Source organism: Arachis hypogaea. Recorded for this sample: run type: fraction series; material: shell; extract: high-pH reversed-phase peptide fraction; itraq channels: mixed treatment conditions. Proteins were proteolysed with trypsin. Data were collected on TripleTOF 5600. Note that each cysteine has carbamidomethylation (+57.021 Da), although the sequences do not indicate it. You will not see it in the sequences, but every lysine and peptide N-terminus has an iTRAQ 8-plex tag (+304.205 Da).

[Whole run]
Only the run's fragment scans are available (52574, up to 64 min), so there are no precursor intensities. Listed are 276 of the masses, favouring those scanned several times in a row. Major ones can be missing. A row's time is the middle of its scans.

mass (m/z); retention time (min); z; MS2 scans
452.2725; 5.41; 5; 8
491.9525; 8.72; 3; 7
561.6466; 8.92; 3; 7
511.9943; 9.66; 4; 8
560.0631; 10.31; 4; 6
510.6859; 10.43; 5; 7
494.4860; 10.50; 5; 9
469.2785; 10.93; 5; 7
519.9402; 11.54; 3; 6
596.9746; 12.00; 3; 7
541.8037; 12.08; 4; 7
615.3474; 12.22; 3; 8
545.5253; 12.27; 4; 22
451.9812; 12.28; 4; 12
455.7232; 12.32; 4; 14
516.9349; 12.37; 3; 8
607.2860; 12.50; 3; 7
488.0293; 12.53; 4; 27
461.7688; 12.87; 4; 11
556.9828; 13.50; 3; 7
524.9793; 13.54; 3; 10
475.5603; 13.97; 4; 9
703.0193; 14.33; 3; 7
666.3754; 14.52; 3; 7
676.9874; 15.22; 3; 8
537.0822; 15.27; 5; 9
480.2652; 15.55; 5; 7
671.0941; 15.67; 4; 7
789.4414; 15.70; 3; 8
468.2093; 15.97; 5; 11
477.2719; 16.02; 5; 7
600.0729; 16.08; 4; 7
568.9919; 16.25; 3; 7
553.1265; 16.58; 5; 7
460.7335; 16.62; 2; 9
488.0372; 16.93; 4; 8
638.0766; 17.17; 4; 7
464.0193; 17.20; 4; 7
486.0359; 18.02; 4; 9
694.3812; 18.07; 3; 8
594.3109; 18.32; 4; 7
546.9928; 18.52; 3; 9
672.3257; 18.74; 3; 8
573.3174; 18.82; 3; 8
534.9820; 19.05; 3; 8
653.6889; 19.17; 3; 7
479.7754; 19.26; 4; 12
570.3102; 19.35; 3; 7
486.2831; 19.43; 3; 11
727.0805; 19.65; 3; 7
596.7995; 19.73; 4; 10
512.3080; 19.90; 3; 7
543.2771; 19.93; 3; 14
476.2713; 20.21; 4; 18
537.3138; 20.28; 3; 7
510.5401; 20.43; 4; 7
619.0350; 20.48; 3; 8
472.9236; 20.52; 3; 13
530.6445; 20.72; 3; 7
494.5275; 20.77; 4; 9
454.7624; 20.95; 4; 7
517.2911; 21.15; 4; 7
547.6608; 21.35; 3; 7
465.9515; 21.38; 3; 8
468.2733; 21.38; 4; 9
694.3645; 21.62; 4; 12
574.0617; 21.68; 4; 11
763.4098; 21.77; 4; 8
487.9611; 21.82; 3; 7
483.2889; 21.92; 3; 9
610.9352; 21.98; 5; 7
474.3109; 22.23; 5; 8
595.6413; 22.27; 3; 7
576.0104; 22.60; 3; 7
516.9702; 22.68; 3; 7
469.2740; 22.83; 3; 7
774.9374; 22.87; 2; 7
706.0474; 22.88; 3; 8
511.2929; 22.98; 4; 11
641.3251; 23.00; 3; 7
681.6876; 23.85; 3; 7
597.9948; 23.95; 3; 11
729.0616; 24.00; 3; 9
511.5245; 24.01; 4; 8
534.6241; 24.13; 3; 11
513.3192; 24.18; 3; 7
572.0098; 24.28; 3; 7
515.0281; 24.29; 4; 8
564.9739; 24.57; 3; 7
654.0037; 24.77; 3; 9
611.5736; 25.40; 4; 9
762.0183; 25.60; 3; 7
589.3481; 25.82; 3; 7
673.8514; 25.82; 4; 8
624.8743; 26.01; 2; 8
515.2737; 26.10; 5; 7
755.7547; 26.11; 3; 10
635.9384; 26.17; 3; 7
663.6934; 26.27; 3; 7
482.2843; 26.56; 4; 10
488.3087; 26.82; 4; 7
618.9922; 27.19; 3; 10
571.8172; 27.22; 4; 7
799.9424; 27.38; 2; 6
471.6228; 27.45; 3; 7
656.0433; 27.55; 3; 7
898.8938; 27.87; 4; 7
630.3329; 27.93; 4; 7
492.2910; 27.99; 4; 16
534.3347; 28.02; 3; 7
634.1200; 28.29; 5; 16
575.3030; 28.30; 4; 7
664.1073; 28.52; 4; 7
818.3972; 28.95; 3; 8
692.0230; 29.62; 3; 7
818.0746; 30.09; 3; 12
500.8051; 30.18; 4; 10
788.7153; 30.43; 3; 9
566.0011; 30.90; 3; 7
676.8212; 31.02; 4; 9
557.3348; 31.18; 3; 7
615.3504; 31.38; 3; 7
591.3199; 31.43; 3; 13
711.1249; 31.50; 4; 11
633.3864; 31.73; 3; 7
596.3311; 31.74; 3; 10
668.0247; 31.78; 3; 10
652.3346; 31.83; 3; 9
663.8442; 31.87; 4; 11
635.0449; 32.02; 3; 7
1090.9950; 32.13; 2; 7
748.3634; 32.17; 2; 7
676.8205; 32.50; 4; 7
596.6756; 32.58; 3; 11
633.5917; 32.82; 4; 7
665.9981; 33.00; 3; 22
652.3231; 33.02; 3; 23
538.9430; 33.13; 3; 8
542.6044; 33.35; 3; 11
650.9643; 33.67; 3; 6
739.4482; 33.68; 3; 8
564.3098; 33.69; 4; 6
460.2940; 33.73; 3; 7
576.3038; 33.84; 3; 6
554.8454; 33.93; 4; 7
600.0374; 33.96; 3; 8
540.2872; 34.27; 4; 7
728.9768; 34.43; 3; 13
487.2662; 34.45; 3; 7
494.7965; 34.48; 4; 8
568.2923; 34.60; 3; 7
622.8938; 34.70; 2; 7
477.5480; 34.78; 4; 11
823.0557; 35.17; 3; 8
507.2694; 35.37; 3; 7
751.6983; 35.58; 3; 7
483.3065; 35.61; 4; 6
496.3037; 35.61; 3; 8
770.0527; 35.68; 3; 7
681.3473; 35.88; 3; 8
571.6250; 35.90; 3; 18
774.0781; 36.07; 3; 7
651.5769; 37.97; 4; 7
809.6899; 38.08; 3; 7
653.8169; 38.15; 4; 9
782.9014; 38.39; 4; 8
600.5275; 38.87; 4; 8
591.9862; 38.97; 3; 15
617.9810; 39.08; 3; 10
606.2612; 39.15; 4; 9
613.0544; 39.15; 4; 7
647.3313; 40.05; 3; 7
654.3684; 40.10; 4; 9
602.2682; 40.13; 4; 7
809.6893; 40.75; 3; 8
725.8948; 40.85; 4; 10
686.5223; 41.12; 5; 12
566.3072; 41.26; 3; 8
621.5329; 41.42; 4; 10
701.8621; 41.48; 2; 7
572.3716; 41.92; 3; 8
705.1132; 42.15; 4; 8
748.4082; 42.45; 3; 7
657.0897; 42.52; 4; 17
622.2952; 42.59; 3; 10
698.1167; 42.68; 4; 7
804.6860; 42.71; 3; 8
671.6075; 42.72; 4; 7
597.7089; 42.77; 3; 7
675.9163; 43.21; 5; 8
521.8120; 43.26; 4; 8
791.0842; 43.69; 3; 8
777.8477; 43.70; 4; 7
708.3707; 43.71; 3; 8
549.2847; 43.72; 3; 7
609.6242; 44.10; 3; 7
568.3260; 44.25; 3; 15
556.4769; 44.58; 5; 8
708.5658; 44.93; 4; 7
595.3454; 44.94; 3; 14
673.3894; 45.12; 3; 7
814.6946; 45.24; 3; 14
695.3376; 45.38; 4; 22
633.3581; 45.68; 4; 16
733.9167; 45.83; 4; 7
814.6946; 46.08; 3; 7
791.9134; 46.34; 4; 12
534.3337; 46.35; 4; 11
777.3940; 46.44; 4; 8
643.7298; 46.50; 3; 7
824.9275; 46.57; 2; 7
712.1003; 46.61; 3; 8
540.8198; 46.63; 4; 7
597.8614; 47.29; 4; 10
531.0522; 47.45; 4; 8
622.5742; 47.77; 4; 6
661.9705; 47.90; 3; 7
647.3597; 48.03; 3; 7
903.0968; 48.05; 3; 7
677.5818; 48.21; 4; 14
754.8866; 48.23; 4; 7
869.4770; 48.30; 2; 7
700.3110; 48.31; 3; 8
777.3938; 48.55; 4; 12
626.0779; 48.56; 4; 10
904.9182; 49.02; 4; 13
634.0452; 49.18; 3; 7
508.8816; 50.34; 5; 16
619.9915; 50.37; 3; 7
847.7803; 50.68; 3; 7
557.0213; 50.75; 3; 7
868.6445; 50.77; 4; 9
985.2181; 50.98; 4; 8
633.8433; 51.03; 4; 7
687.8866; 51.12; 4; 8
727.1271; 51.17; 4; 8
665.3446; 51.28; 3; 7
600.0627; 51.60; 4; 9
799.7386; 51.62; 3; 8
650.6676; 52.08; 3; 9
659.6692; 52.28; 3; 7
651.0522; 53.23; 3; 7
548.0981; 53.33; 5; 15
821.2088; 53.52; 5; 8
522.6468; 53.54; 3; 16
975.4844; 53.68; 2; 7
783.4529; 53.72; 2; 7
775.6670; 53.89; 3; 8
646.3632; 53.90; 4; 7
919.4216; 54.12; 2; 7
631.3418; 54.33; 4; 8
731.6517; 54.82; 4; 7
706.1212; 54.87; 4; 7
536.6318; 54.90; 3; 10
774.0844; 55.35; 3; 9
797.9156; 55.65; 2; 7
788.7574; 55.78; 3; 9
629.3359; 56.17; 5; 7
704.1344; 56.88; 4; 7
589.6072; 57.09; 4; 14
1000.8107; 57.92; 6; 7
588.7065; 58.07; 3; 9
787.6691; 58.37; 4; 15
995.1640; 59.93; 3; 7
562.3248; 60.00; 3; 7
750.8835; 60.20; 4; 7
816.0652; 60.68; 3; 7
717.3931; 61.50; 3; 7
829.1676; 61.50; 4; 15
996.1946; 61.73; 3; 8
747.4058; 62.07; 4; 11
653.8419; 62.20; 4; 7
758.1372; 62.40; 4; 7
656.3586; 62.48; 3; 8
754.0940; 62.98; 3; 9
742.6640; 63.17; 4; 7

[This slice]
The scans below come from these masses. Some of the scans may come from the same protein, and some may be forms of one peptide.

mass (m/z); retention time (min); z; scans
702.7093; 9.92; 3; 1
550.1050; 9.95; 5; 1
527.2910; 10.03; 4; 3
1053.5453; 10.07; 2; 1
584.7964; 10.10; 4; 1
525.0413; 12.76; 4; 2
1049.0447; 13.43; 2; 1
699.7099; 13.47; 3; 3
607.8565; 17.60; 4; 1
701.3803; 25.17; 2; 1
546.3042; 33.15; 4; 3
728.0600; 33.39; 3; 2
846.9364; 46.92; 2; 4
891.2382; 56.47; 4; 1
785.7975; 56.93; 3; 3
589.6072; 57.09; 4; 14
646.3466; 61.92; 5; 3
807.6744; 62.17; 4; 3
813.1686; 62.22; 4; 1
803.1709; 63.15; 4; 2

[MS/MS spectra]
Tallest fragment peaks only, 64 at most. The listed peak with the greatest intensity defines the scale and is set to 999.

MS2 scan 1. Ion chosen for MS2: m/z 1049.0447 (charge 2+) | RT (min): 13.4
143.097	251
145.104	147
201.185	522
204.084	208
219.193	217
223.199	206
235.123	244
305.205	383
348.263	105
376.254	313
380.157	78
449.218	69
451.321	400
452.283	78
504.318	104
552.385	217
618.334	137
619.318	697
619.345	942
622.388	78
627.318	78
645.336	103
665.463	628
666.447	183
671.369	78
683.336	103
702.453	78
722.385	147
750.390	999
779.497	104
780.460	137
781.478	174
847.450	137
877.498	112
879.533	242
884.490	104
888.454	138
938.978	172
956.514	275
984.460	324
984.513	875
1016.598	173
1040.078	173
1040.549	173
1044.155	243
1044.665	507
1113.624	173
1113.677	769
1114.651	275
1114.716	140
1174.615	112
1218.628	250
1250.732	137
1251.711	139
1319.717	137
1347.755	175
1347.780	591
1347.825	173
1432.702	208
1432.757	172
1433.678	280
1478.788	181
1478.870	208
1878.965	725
Annotation:
b4 750.390
b3 619.345
b6 984.513
y7 1113.677
y3 665.463
y9 1347.780
y1 451.321
b1 376.254
b8 1218.628
y5 879.533
b10 1432.702
y10 1478.788
y6 1016.598
precursor-H2O^2 1040.078
precursor-NH3^2 1040.549
a4 722.385
b5 847.450
y8 1250.732
a1 348.263
b2 504.318
int PHPHVD 683.336
int PHVD 449.218
Putative peptide: AQDMPHPHVDLTK (99%)

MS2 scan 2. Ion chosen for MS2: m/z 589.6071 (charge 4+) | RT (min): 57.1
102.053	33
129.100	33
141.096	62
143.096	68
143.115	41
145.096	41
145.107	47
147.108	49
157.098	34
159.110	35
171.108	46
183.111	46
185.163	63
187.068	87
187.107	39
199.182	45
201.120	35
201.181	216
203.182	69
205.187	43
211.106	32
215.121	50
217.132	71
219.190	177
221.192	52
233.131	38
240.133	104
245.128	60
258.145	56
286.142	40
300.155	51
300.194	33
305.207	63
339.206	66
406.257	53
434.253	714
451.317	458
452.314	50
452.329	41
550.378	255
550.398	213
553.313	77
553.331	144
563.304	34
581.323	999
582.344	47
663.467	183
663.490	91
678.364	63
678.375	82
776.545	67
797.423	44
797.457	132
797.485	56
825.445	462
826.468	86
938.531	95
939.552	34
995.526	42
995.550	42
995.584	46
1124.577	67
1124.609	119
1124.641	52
Annotation:
b2 581.323
b1 434.253
b4 825.445
y1 451.317
y2 550.378
y3 663.467
a2 553.331
b7 1124.609
int GLS-H2O 240.133
b5 938.531
b3 678.375
int FP-CO 217.132
y4 776.545
int FP 245.128
int GLS 258.145
a1 406.257
int IGE 300.155
b6 995.550
int SV 187.107
int VG 157.098
b2-H2O 563.304
int LSV 300.194
Putative peptide: EFPFIGEVGLSVIIVK (99%)

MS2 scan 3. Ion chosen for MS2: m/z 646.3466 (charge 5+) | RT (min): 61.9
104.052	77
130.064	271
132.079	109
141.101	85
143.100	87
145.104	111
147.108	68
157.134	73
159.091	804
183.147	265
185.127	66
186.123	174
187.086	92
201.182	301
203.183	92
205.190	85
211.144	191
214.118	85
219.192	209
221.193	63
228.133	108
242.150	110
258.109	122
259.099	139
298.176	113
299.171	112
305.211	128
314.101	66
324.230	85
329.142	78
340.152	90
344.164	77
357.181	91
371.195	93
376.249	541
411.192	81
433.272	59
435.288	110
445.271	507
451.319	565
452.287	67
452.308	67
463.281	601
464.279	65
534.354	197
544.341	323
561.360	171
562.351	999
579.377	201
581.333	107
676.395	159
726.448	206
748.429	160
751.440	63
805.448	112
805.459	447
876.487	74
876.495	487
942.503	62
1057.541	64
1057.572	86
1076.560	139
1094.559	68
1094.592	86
Annotation:
b3 562.351
Imm-W 159.091
b2 463.281
y1 451.319
b1 376.249
b2-H2O 445.271
b3-H2O 544.341
int PI-CO 183.147
y3 726.448
y2 579.377
a3 534.354
int PI 211.144
int NV-CO 186.123
b4 748.429
b8-H2O 1076.560
whole tag 305.211
int QE 258.109
int SPI 298.176
int ALN 299.171
b5 805.448
int IQ 242.150
a2 435.288
int LN 228.133
int PIIQE 581.333
int IQE 371.195
int PII 324.230
int NV 214.118
Imm-M 104.052
b6 876.487
int AL-CO 157.134
b8 1094.559
int PIIQ 452.287
int AL 185.127
y6 1057.541
Putative peptide: ASVWGAMSPIIQEVALNVDSEFQK (99%)

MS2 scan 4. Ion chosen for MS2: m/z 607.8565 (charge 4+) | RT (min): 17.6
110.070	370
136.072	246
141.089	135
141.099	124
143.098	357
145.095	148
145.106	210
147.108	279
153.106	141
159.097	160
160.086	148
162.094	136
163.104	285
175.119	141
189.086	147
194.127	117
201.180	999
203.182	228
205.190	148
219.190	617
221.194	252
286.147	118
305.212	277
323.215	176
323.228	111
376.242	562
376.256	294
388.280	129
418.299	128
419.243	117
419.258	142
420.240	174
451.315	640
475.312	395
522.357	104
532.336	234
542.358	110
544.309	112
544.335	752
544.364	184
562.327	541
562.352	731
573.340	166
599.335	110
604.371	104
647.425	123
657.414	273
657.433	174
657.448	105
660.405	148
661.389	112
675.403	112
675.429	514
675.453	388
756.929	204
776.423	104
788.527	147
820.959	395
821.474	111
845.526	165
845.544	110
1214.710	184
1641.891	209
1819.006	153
Annotation:
b3-H2O 544.335
b3 562.352
y1 451.315
b4 675.429
b2 475.312
y10^2 820.959
b1 376.256
whole tag 305.212
y8^2 756.929
precursor^2 1214.710
b4-H2O 657.433
b5 788.527
b6 845.544
y4^2 542.358
Putative peptide: AVSLLGAGENEEAKK (98%)

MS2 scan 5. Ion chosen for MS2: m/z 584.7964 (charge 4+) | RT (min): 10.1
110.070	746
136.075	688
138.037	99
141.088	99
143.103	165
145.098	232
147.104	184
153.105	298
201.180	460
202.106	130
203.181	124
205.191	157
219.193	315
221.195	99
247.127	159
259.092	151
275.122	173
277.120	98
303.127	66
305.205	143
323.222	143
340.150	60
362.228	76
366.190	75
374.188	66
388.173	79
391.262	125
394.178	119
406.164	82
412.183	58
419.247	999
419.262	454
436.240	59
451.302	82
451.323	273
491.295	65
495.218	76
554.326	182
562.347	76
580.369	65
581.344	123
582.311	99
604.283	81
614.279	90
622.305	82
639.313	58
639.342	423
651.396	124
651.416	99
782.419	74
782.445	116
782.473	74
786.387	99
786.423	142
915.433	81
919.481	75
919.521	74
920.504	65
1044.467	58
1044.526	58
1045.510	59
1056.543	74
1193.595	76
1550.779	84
Annotation:
Imm-H 110.070
Imm-Y 136.075
b1 419.262
b3 639.342
y1 451.323
a2 554.326
b4 786.423
a1 391.262
y3 651.396
y4 782.445
b2 582.311
y10 1550.779
int FEE 406.164
b3-NH3 622.305
y7 1193.595
y2-H2O 562.347
y5 919.481
y6 1056.543
y2 580.369
int HHH 412.183
Putative peptide: NYGFEEVHHHMAEK (99%)

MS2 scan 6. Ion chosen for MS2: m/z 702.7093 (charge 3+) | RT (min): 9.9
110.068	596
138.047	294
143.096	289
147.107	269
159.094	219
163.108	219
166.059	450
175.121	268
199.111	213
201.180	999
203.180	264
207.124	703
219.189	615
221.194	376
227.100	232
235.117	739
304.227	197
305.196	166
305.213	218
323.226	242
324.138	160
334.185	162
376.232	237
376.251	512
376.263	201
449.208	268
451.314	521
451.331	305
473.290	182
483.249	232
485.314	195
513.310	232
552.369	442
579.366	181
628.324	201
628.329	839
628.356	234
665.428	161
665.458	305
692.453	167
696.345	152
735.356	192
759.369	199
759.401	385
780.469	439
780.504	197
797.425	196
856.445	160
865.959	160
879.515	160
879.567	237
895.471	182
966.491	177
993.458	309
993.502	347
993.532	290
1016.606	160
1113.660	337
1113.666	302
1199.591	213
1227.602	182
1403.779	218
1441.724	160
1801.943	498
Annotation:
b3 628.329
y1 451.314
b1 376.251
y2 552.369
y4 780.469
b6 993.502
y7 1113.660
y3 665.458
b2 513.310
whole tag 305.213
b4 759.369
y11^2 797.425
a2 485.314
b8 1227.602
int PHV 334.185
b5 856.445
y12^2 865.959
y6 1016.606
Putative peptide: AHDMPHPHVDLTK (99%)

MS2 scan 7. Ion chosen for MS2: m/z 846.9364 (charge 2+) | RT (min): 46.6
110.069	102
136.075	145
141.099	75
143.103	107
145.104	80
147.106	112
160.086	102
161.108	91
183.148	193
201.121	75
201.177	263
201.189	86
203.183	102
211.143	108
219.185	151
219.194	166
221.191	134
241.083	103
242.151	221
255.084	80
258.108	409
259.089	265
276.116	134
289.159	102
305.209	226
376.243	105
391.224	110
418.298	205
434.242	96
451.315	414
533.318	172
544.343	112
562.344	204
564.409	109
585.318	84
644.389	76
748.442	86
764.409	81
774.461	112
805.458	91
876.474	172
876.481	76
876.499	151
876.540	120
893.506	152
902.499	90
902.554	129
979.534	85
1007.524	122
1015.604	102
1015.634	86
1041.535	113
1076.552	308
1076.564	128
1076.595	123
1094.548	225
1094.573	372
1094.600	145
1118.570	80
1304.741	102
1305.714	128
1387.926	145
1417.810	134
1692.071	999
Compared with scan 3, this peptide measures about 1534.84 Da lighter. Shared peaks include scan 3's b1, b3, b5, b6 and b8.
Annotation:
y2-H2O 258.108
b8-H2O 1076.552
y2-NH3 259.089
whole tag 305.209
b8 1094.548
b3 562.344
y2 276.116
b7 1007.524
b3-H2O 544.343
b1 376.243
b5 805.458
b6 876.481
Putative peptide: ASVWGAMSPIIQE (99%)

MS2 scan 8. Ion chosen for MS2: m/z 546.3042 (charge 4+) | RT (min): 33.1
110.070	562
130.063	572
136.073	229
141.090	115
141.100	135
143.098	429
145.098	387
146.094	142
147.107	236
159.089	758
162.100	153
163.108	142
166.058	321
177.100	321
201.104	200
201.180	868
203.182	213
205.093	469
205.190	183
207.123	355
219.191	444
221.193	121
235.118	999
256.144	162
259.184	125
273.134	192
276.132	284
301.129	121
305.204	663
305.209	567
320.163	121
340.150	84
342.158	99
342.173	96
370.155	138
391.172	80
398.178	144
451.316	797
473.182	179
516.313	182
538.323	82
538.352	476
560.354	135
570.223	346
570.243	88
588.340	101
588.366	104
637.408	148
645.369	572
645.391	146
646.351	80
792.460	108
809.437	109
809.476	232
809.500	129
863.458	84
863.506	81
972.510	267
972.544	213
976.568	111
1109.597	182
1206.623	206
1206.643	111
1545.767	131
Annotation:
y1 451.316
Imm-W 159.089
b3 645.369
Imm-H 110.070
y2 538.352
y5 809.476
Imm-Y 136.073
y6 972.544
y7 1109.597
int HYGD 473.182
y3 637.408
a2 560.354
b11 1545.767
y8 1206.643
b6 976.568
b2 588.340
b5 863.458
Putative peptide: PWGFALPHYGDVSK (99%)

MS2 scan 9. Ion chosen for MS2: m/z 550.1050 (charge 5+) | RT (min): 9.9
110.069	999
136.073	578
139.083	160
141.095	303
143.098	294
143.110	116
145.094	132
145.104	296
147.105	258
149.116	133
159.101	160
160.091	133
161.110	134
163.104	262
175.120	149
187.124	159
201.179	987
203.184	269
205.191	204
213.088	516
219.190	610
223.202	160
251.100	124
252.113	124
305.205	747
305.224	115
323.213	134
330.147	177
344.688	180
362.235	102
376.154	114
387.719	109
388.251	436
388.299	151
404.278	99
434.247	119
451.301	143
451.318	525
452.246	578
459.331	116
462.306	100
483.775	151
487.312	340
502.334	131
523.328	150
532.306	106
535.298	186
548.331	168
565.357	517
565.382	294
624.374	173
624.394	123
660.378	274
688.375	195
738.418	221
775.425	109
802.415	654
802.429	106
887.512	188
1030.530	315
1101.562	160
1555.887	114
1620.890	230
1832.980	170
Annotation:
Imm-H 110.069
b4 802.415
b1 452.246
y1 451.318
y2 565.357
b6 1030.530
a3 660.378
b9 1620.890
b4-CH4SO 738.418
b3 688.375
b3^2 344.688
b3-CH4SO 624.374
b11 1832.980
y2-NH3 548.331
b7 1101.562
a2 523.328
b9-NH3^2 802.429
Putative peptide: M[Oxidation]VHNIDASKPDYSVNK (99%)

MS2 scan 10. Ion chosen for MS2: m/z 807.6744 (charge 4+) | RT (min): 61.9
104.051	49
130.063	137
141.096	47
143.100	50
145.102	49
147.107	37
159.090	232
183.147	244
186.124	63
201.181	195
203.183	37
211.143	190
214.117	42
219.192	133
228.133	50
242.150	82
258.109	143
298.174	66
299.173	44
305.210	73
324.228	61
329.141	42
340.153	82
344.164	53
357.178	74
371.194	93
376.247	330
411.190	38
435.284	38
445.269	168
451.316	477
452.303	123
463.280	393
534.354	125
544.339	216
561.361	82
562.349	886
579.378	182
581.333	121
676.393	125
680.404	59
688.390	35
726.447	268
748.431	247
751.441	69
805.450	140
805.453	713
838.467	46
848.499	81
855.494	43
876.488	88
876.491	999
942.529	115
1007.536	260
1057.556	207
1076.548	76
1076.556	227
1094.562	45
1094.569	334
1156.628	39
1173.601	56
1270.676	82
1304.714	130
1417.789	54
Same neutral mass as scan 3, at another charge and at about the same time. The peaks in common include scan 3's b4, b5, b6, b8, y1, y2, y3 and y6.
Annotation:
b3 562.349
y1 451.316
b2 463.280
b1 376.247
y3 726.447
b7 1007.536
b4 748.431
Imm-W 159.090
b3-H2O 544.339
y6 1057.556
int PI 211.143
y2 579.378
b2-H2O 445.269
int QE 258.109
b5 805.450
b10 1304.714
a3 534.354
int PIIQE 581.333
y5 942.529
int IQE 371.194
b6 876.488
y8 1270.676
int IQ 242.150
a6 848.499
b8-H2O 1076.548
int QEV 357.178
int NV-CO 186.124
int PII 324.228
int PIIQEV 680.404
b9-H2O 1173.601
b11 1417.789
int LN 228.133
Imm-M 104.051
y4-NH3 838.467
b8 1094.562
int ALN 299.173
y4 855.494
int NV 214.117
y7 1156.628
a2 435.284
Putative peptide: ASVWGAMSPIIQEVALNVDSEFQK (99%)

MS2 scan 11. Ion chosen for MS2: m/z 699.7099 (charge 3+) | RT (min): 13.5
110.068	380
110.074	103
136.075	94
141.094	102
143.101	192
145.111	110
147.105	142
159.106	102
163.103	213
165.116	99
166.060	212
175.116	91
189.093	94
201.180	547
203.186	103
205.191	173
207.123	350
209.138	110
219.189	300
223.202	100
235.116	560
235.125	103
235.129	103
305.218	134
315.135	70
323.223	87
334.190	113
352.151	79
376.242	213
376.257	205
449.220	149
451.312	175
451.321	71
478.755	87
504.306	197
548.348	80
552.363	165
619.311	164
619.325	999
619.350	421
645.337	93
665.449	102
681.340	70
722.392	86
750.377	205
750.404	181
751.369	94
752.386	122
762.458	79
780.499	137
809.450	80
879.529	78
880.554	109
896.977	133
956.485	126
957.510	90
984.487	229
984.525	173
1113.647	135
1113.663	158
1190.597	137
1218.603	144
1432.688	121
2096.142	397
Same neutral mass as scan 1, in a different charge state and at about the same time. Recurring here: scan 1's b2, b4, b8, b10, y1, y3, y5 and y7.
Annotation:
b3 619.325
b6 984.487
b1 376.257
b4 750.377
b2 504.306
y2 552.363
y7 1113.663
b8 1218.603
a8 1190.597
a6 956.485
b10 1432.688
Imm-H 110.074
y3 665.449
y4-H2O 762.458
y5 879.529
y1 451.321
Putative peptide: AQDMPHPHVDLTK (99%)

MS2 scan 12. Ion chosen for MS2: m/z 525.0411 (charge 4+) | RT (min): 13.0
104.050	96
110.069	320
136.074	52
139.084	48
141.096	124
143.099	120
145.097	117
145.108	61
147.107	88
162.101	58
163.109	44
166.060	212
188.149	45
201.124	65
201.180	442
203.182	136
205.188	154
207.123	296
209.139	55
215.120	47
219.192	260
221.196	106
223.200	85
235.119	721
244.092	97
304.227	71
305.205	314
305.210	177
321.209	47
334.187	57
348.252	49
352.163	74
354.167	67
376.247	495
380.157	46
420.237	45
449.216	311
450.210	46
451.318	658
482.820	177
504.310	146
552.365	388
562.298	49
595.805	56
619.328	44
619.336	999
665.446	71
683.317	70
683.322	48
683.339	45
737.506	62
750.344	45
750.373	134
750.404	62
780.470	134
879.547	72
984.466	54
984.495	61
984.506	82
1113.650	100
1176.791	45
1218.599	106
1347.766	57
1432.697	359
Same neutral mass as scan 11, at another charge. Shared peaks include that scan's b6, b8, b10, y1, y2, y3, y5 and y7.
Annotation:
b3 619.336
int PH 235.119
y1 451.318
b1 376.247
y2 552.365
b10 1432.697
Imm-H 110.069
int PHVD 449.216
int PH-CO 207.123
whole tag 305.210
b2 504.310
b4 750.373
y4 780.470
b8 1218.599
y7 1113.650
int QD 244.092
Imm-M 104.050
int HVD 352.163
y5 879.547
y3 665.446
b6 984.495
y9 1347.766
int PHV 334.187
a1 348.252
int PHVDL 562.298
int PHPHVD 683.322
Putative peptide: AQDMPHPHVDLTK (99%)

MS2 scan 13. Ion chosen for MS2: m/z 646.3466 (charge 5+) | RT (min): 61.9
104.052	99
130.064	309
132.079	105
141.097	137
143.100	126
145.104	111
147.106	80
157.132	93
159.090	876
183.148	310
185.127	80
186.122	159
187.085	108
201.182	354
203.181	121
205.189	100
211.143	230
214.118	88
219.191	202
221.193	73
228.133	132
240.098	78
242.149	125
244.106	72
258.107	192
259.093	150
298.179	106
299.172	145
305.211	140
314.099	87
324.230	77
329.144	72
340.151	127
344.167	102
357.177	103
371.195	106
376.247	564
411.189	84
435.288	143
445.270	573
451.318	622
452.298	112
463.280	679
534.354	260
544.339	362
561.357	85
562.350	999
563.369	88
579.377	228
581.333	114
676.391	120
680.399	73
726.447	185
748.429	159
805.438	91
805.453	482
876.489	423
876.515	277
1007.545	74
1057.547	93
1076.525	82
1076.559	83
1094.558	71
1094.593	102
Same precursor as scan 3 and at about the same time. Recurring here: that scan's b4, b5, b6, b8, y1, y2, y3 and y6.
Annotation:
b3 562.350
Imm-W 159.090
b2 463.280
y1 451.318
b2-H2O 445.270
b1 376.247
b5 805.453
b6 876.489
b3-H2O 544.339
int PI-CO 183.148
a3 534.354
int PI 211.143
y2 579.377
int QE 258.107
y3 726.447
b4 748.429
int NV-CO 186.122
int ALN 299.172
a2 435.288
whole tag 305.211
int LN 228.133
int IQ 242.149
int PIIQE 581.333
int IQE 371.195
int QEV 357.177
Imm-M 104.052
y6 1057.547
int NV 214.118
b8-H2O 1076.559
int AL 185.127
int QE-H2O 240.098
int PII 324.230
int PIIQEV 680.399
int NVD 329.144
int WG 244.106
b8 1094.558
Putative peptide: ASVWGAMSPIIQEVALNVDSEFQK (99%)

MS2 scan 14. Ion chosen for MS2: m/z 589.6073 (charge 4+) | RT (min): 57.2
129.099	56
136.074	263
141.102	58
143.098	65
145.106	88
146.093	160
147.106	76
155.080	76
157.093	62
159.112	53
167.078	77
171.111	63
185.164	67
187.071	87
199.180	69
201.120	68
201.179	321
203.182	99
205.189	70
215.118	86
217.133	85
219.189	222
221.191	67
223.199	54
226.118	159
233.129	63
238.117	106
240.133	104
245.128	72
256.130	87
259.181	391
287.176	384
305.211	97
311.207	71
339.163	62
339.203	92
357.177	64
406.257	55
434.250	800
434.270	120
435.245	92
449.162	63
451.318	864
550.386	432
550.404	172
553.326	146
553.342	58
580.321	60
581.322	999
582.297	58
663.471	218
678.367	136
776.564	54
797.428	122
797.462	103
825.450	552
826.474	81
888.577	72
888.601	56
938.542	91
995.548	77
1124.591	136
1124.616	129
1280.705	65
Same precursor as scan 2 and at about the same time. Shared peaks include scan 2's b3, b4, b5, b6, b7, y1, y2 and y3.
Annotation:
b2 581.322
y1 451.318
b1 434.250
b4 825.450
y2 550.386
y3 663.471
a2 553.326
b3 678.367
b7 1124.591
whole tag 305.211
b5 938.542
int GE 187.071
int FP-CO 217.133
b6 995.548
int FP 245.128
b9 1280.705
int IG 171.111
a1 406.257
y4 776.564
Putative peptide: EFPFIGEVGLSVIIVK (99%)

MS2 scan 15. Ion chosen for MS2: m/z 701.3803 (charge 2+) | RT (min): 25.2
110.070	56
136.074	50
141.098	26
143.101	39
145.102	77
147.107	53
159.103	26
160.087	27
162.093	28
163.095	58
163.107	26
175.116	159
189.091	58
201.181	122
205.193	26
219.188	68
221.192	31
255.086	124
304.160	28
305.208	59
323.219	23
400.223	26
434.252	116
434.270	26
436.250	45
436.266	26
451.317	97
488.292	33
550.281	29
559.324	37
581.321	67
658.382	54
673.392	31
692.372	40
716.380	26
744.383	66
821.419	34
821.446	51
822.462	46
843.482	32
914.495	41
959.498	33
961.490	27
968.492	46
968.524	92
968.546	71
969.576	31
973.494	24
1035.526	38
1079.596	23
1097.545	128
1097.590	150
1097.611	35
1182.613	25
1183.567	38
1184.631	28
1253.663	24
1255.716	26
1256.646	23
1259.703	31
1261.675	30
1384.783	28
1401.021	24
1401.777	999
Annotation:
y1 175.116
b1 434.252
y8 968.524
b2 581.321
b3 744.383
whole tag 305.208
y6 658.382
y7 821.446
Imm-Y 136.074
b5 914.495
precursor-H2O^2 692.372
y5 559.324
y4 488.292
y2 304.160
a3 716.380
y3-NH3 400.223
Putative peptide: EFYVAAIER (99%)

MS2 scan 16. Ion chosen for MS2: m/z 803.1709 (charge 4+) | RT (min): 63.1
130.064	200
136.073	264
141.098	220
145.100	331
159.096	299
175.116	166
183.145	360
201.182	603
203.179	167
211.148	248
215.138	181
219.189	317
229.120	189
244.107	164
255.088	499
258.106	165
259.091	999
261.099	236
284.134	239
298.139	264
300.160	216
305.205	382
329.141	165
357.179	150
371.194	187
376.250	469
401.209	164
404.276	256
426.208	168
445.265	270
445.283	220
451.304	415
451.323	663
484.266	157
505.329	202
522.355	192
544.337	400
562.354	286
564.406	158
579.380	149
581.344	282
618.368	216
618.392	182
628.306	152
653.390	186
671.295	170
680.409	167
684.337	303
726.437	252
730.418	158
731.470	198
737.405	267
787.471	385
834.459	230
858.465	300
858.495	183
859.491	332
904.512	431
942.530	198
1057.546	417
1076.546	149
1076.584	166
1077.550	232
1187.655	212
Annotation:
y1 451.323
b1 376.250
y6 1057.546
b3 544.337
b6 858.465
y2-NH3 562.354
b2 445.265
y3 726.437
y5 942.530
int IQE 371.194
b4 730.418
int QEV 357.179
b8 1076.546
y2 579.380
Putative peptide: AS[Dehydrated]VWGAMSPIIQEVALNVDSEFQK (40%)

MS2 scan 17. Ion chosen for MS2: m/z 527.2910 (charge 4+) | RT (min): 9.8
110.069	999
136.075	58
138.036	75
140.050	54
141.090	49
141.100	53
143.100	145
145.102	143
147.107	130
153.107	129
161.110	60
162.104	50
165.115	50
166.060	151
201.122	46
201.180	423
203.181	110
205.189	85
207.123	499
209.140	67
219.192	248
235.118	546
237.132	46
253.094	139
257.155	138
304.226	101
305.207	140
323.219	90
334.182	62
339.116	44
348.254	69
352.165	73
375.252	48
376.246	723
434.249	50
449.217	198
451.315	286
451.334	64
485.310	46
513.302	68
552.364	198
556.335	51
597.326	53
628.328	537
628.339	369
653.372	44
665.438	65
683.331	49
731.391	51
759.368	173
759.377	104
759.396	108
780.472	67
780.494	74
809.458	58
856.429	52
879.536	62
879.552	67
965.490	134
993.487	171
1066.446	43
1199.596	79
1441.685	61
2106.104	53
The same neutral mass as scan 6, in a different charge state and at about the same time. Recurring here: scan 6's b2, b3, b4, b5, b6, y1, y2 and y4.
Annotation:
Imm-H 110.069
b1 376.246
b3 628.339
y1 451.315
y2 552.364
b6 993.487
b2^2 257.155
a6 965.490
b4 759.377
a1 348.254
b2 513.302
y5 879.552
y4 780.472
y3 665.438
b10 1441.685
b5 856.429
y10-NH3^2 731.391
a2 485.310
Putative peptide: AHDMPHPHVDLTK (99%)

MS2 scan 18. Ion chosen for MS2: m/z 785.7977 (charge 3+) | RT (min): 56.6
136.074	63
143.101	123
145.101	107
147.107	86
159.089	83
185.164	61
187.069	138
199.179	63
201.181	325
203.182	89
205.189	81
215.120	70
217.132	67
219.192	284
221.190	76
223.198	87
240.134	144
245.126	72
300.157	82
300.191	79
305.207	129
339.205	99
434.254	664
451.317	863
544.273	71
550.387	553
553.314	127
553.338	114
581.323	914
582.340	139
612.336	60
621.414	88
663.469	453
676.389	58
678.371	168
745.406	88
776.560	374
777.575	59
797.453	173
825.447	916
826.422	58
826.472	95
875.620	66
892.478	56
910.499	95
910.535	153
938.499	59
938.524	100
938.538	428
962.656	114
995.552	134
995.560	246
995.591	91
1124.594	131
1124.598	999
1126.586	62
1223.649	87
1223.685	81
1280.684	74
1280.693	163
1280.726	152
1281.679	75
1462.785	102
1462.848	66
The same neutral mass as scan 2, in a different charge state and at about the same time. Shared peaks include scan 2's b4, b5, b6, b7, y1, y2, y3 and y4.
Annotation:
b4 825.447
b2 581.323
y1 451.317
b1 434.254
y2 550.387
y3 663.469
y4 776.560
a4 797.453
b3 678.371
a5 910.535
int GE 187.069
b6 995.552
b7 1124.594
y6 962.656
b11-H2O 1462.785
b5 938.524
b8 1223.649
int IGE 300.157
int LSV 300.191
b9 M+1 1281.679
b9 1280.684
int FP 245.126
int PFIGE 544.273
int FP-CO 217.132
y5 875.620
Putative peptide: EFPFIGEVGLSVIIVK (99%)

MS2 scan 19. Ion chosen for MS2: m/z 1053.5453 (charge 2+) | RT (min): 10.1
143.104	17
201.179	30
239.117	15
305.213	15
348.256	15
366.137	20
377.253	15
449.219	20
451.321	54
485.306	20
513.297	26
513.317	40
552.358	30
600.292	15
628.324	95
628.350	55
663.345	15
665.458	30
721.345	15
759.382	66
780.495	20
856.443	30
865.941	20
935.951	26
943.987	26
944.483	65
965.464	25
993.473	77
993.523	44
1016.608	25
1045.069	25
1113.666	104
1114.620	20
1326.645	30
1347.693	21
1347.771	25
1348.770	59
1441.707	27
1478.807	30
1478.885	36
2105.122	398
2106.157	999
The same neutral mass as scan 6, in a different charge state and at about the same time. Shared peaks include that scan's b4, b5, y1, y2, y3, y6, y7 and y12^2.
Annotation:
y7 1113.666
b3 628.324
b6 993.473
b4 759.382
y1 451.321
b2 513.317
y2 552.358
y3 665.458
b5 856.443
b9 1326.645
y10 1478.807
b10 1441.707
y9 1347.771
precursor-NH3^2 1045.069
y6 1016.608
y12^2 865.941
int PHVD 449.219
a2 485.306
whole tag 305.213
a1 348.256
int PHVDLT 663.345
b10^2 721.345
Putative peptide: AHDMPHPHVDLTK (99%)

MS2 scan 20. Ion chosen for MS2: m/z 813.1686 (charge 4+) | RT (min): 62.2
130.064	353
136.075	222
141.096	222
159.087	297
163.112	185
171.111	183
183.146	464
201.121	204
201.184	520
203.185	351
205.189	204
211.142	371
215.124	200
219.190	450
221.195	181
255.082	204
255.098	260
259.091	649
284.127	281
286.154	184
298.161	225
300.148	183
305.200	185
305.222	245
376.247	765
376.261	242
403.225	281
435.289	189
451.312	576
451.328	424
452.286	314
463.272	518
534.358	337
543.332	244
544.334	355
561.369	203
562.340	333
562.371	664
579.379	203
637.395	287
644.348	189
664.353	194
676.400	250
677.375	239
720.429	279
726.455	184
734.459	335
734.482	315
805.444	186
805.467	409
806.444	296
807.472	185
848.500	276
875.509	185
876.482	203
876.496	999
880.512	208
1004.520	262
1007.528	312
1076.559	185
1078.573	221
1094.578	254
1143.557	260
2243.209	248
Annotation:
b1 376.247
y1 451.312
b2 463.272
b3-H2O 544.334
a3 534.358
b3 562.340
int PIIQ 452.286
b7 1007.528
b8 1094.578
y17 2243.209
y16^2 1078.573
y2 579.379
b6 876.482
a2 435.289
b5 805.444
b8-H2O 1076.559
y3 726.455
Putative peptide: ASVWGAMSPIIQEVALNVDSEFQK plus a sodium ion in place of a proton (+21.982 Da), site not determined (40%)

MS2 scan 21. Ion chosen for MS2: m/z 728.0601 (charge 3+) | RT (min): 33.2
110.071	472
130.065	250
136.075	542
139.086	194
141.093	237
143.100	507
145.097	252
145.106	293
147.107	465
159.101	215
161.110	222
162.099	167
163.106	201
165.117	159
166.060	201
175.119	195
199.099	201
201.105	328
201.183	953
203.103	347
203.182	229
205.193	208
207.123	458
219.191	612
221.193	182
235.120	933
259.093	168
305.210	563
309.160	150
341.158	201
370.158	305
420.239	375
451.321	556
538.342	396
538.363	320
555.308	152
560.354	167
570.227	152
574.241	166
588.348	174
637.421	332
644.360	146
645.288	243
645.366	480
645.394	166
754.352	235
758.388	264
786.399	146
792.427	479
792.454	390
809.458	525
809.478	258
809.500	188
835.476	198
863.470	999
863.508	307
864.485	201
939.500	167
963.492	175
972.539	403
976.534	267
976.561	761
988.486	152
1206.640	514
The same neutral mass as scan 8, in a different charge state and at about the same time. The peaks in common include scan 8's b5, b6, y1, y2, y3, y5, y6 and y8.
Annotation:
b5 863.470
b6 976.561
y1 451.321
Imm-Y 136.075
y5 809.458
y8 1206.640
b3 645.366
b4 792.427
Imm-H 110.071
y6 972.539
y2 538.342
y3 637.421
a5 835.476
b2 588.348
a2 560.354
y7^2 555.308
Putative peptide: PWGFALPHYGDVSK (99%)

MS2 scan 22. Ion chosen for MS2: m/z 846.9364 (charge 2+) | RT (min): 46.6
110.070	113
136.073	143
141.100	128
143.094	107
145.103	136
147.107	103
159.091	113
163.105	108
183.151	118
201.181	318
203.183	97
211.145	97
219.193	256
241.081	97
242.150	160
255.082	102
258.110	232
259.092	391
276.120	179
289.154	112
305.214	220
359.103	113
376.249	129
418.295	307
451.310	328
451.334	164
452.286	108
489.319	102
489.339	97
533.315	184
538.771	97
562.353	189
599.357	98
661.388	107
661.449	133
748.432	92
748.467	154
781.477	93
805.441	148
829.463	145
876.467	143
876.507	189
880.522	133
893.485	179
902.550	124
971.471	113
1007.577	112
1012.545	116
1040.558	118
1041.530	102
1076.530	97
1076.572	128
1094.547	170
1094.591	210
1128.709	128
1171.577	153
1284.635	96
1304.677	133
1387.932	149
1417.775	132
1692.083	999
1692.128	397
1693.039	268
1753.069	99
Same precursor as scan 7 and at about the same time. The peaks in common include that scan's b1, b3, b5, b8 and y2.
Annotation:
y2-NH3 259.092
y2-H2O 258.110
whole tag 305.214
b3 562.353
y2 276.120
b8 1094.547
b5 805.441
b10 1304.677
b11 1417.775
b1 376.249
Imm-W 159.091
b8-H2O 1076.530
b4 748.432
Putative peptide: ASVWGAMSPIIQE (99%)

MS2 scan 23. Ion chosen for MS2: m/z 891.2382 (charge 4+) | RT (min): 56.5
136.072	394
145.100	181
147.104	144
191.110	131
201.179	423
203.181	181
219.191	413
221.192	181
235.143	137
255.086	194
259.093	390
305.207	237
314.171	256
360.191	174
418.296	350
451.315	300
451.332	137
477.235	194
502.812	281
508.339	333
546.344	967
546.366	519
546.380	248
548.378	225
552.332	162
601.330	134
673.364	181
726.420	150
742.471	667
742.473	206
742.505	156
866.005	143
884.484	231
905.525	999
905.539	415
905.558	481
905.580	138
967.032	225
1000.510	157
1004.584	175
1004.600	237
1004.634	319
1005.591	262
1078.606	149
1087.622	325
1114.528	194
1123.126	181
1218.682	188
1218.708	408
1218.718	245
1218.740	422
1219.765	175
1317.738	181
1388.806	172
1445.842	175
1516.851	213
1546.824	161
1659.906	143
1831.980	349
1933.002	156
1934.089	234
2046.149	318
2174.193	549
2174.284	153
Annotation:
y16 2174.193
b2 546.366
b5 905.539
b8 1218.708
b1 418.296
y12 1831.980
y2 508.339
y16^2 1087.622
y14 2046.149
y1 451.315
int VVD 314.171
b6 1004.600
y6 884.484
y13^2 967.032
b12 1516.851
b4 742.473
y8 1114.528
int YVVD 477.235
y17^2 1123.126
b11 1445.842
int PVY 360.191
b10 1388.806
y9 1546.824
y4 726.420
y16-H2O^2 1078.606
y10 1659.906
Putative peptide: IQPVYVVDVAGALTTALKDDGTSMGK (99%)

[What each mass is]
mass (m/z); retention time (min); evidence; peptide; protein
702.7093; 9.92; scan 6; AHDMPHPHVDLTK; a variant or close relative of Cupin type-1 domain-containing protein (A0A444ZU18)
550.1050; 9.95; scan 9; M[Oxidation]VHNIDASKPDYSVNK; Cupin type-1 domain-containing protein (A0A444ZU18)
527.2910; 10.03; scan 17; AHDMPHPHVDLTK; a variant or close relative of Cupin type-1 domain-containing protein (A0A444ZU18)
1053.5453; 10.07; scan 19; AHDMPHPHVDLTK; a variant or close relative of Cupin type-1 domain-containing protein (A0A444ZU18)
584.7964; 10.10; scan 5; NYGFEEVHHHMAEK; NAD-dependent epimerase/dehydratase domain-containing protein (A0A445AFH3)
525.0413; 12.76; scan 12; AQDMPHPHVDLTK; Cupin type-1 domain-containing protein (A0A444ZU18)
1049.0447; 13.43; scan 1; AQDMPHPHVDLTK; Cupin type-1 domain-containing protein (A0A444ZU18)
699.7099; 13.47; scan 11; AQDMPHPHVDLTK; Cupin type-1 domain-containing protein (A0A444ZU18)
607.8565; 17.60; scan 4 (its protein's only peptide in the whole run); AVSLLGAGENEEAKK; EF-hand domain-containing protein (A0A445AGT6) (rests on one peptide)
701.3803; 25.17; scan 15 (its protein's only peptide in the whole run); EFYVAAIER; Thioredoxin domain-containing protein (A0A444X3Q7) (rests on one peptide)
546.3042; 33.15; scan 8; PWGFALPHYGDVSK; Cupin type-1 domain-containing protein (A0A444ZU18)
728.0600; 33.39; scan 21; PWGFALPHYGDVSK; Cupin type-1 domain-containing protein (A0A444ZU18)
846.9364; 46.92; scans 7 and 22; ASVWGAMSPIIQE; Cupin type-1 domain-containing protein (A0A444ZU18)
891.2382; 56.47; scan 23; IQPVYVVDVAGALTTALKDDGTSMGK; NAD-dependent epimerase/dehydratase domain-containing protein (A0A445AFH3)
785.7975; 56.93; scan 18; EFPFIGEVGLSVIIVK; Cupin type-1 domain-containing protein (A0A444ZU18)
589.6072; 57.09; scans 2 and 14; EFPFIGEVGLSVIIVK; Cupin type-1 domain-containing protein (A0A444ZU18)
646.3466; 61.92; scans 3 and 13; ASVWGAMSPIIQEVALNVDSEFQK; Cupin type-1 domain-containing protein (A0A444ZU18)
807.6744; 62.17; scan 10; ASVWGAMSPIIQEVALNVDSEFQK; Cupin type-1 domain-containing protein (A0A444ZU18)
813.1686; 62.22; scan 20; ASVWGAMSPIIQEVALNVDSEFQK and a sodium ion in place of a proton (+21.982 Da), position not fixed by the fragments (only a guess); Cupin type-1 domain-containing protein (A0A444ZU18), if the peptide is right
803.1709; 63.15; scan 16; AS[Dehydrated]VWGAMSPIIQEVALNVDSEFQK (only a guess); Cupin type-1 domain-containing protein (A0A444ZU18), if the peptide is right

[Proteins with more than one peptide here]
- Scans 1, 2, 3, 6, 7, 8, 9, 10, 11, 12, 13, 14, 17, 18, 19, 21 and 22: 7 peptides of Cupin type-1 domain-containing protein (Ahy_B03g062349, A0A444ZU18) or of its close relatives. Scans 16 and 20 may belong here too.
- Scans 5 and 23: 2 peptides of NAD-dependent epimerase/dehydratase domain-containing protein (Ahy_B02g058827, A0A445AFH3). These scans cover residues 148-161 and 248-273 of its 397 residues.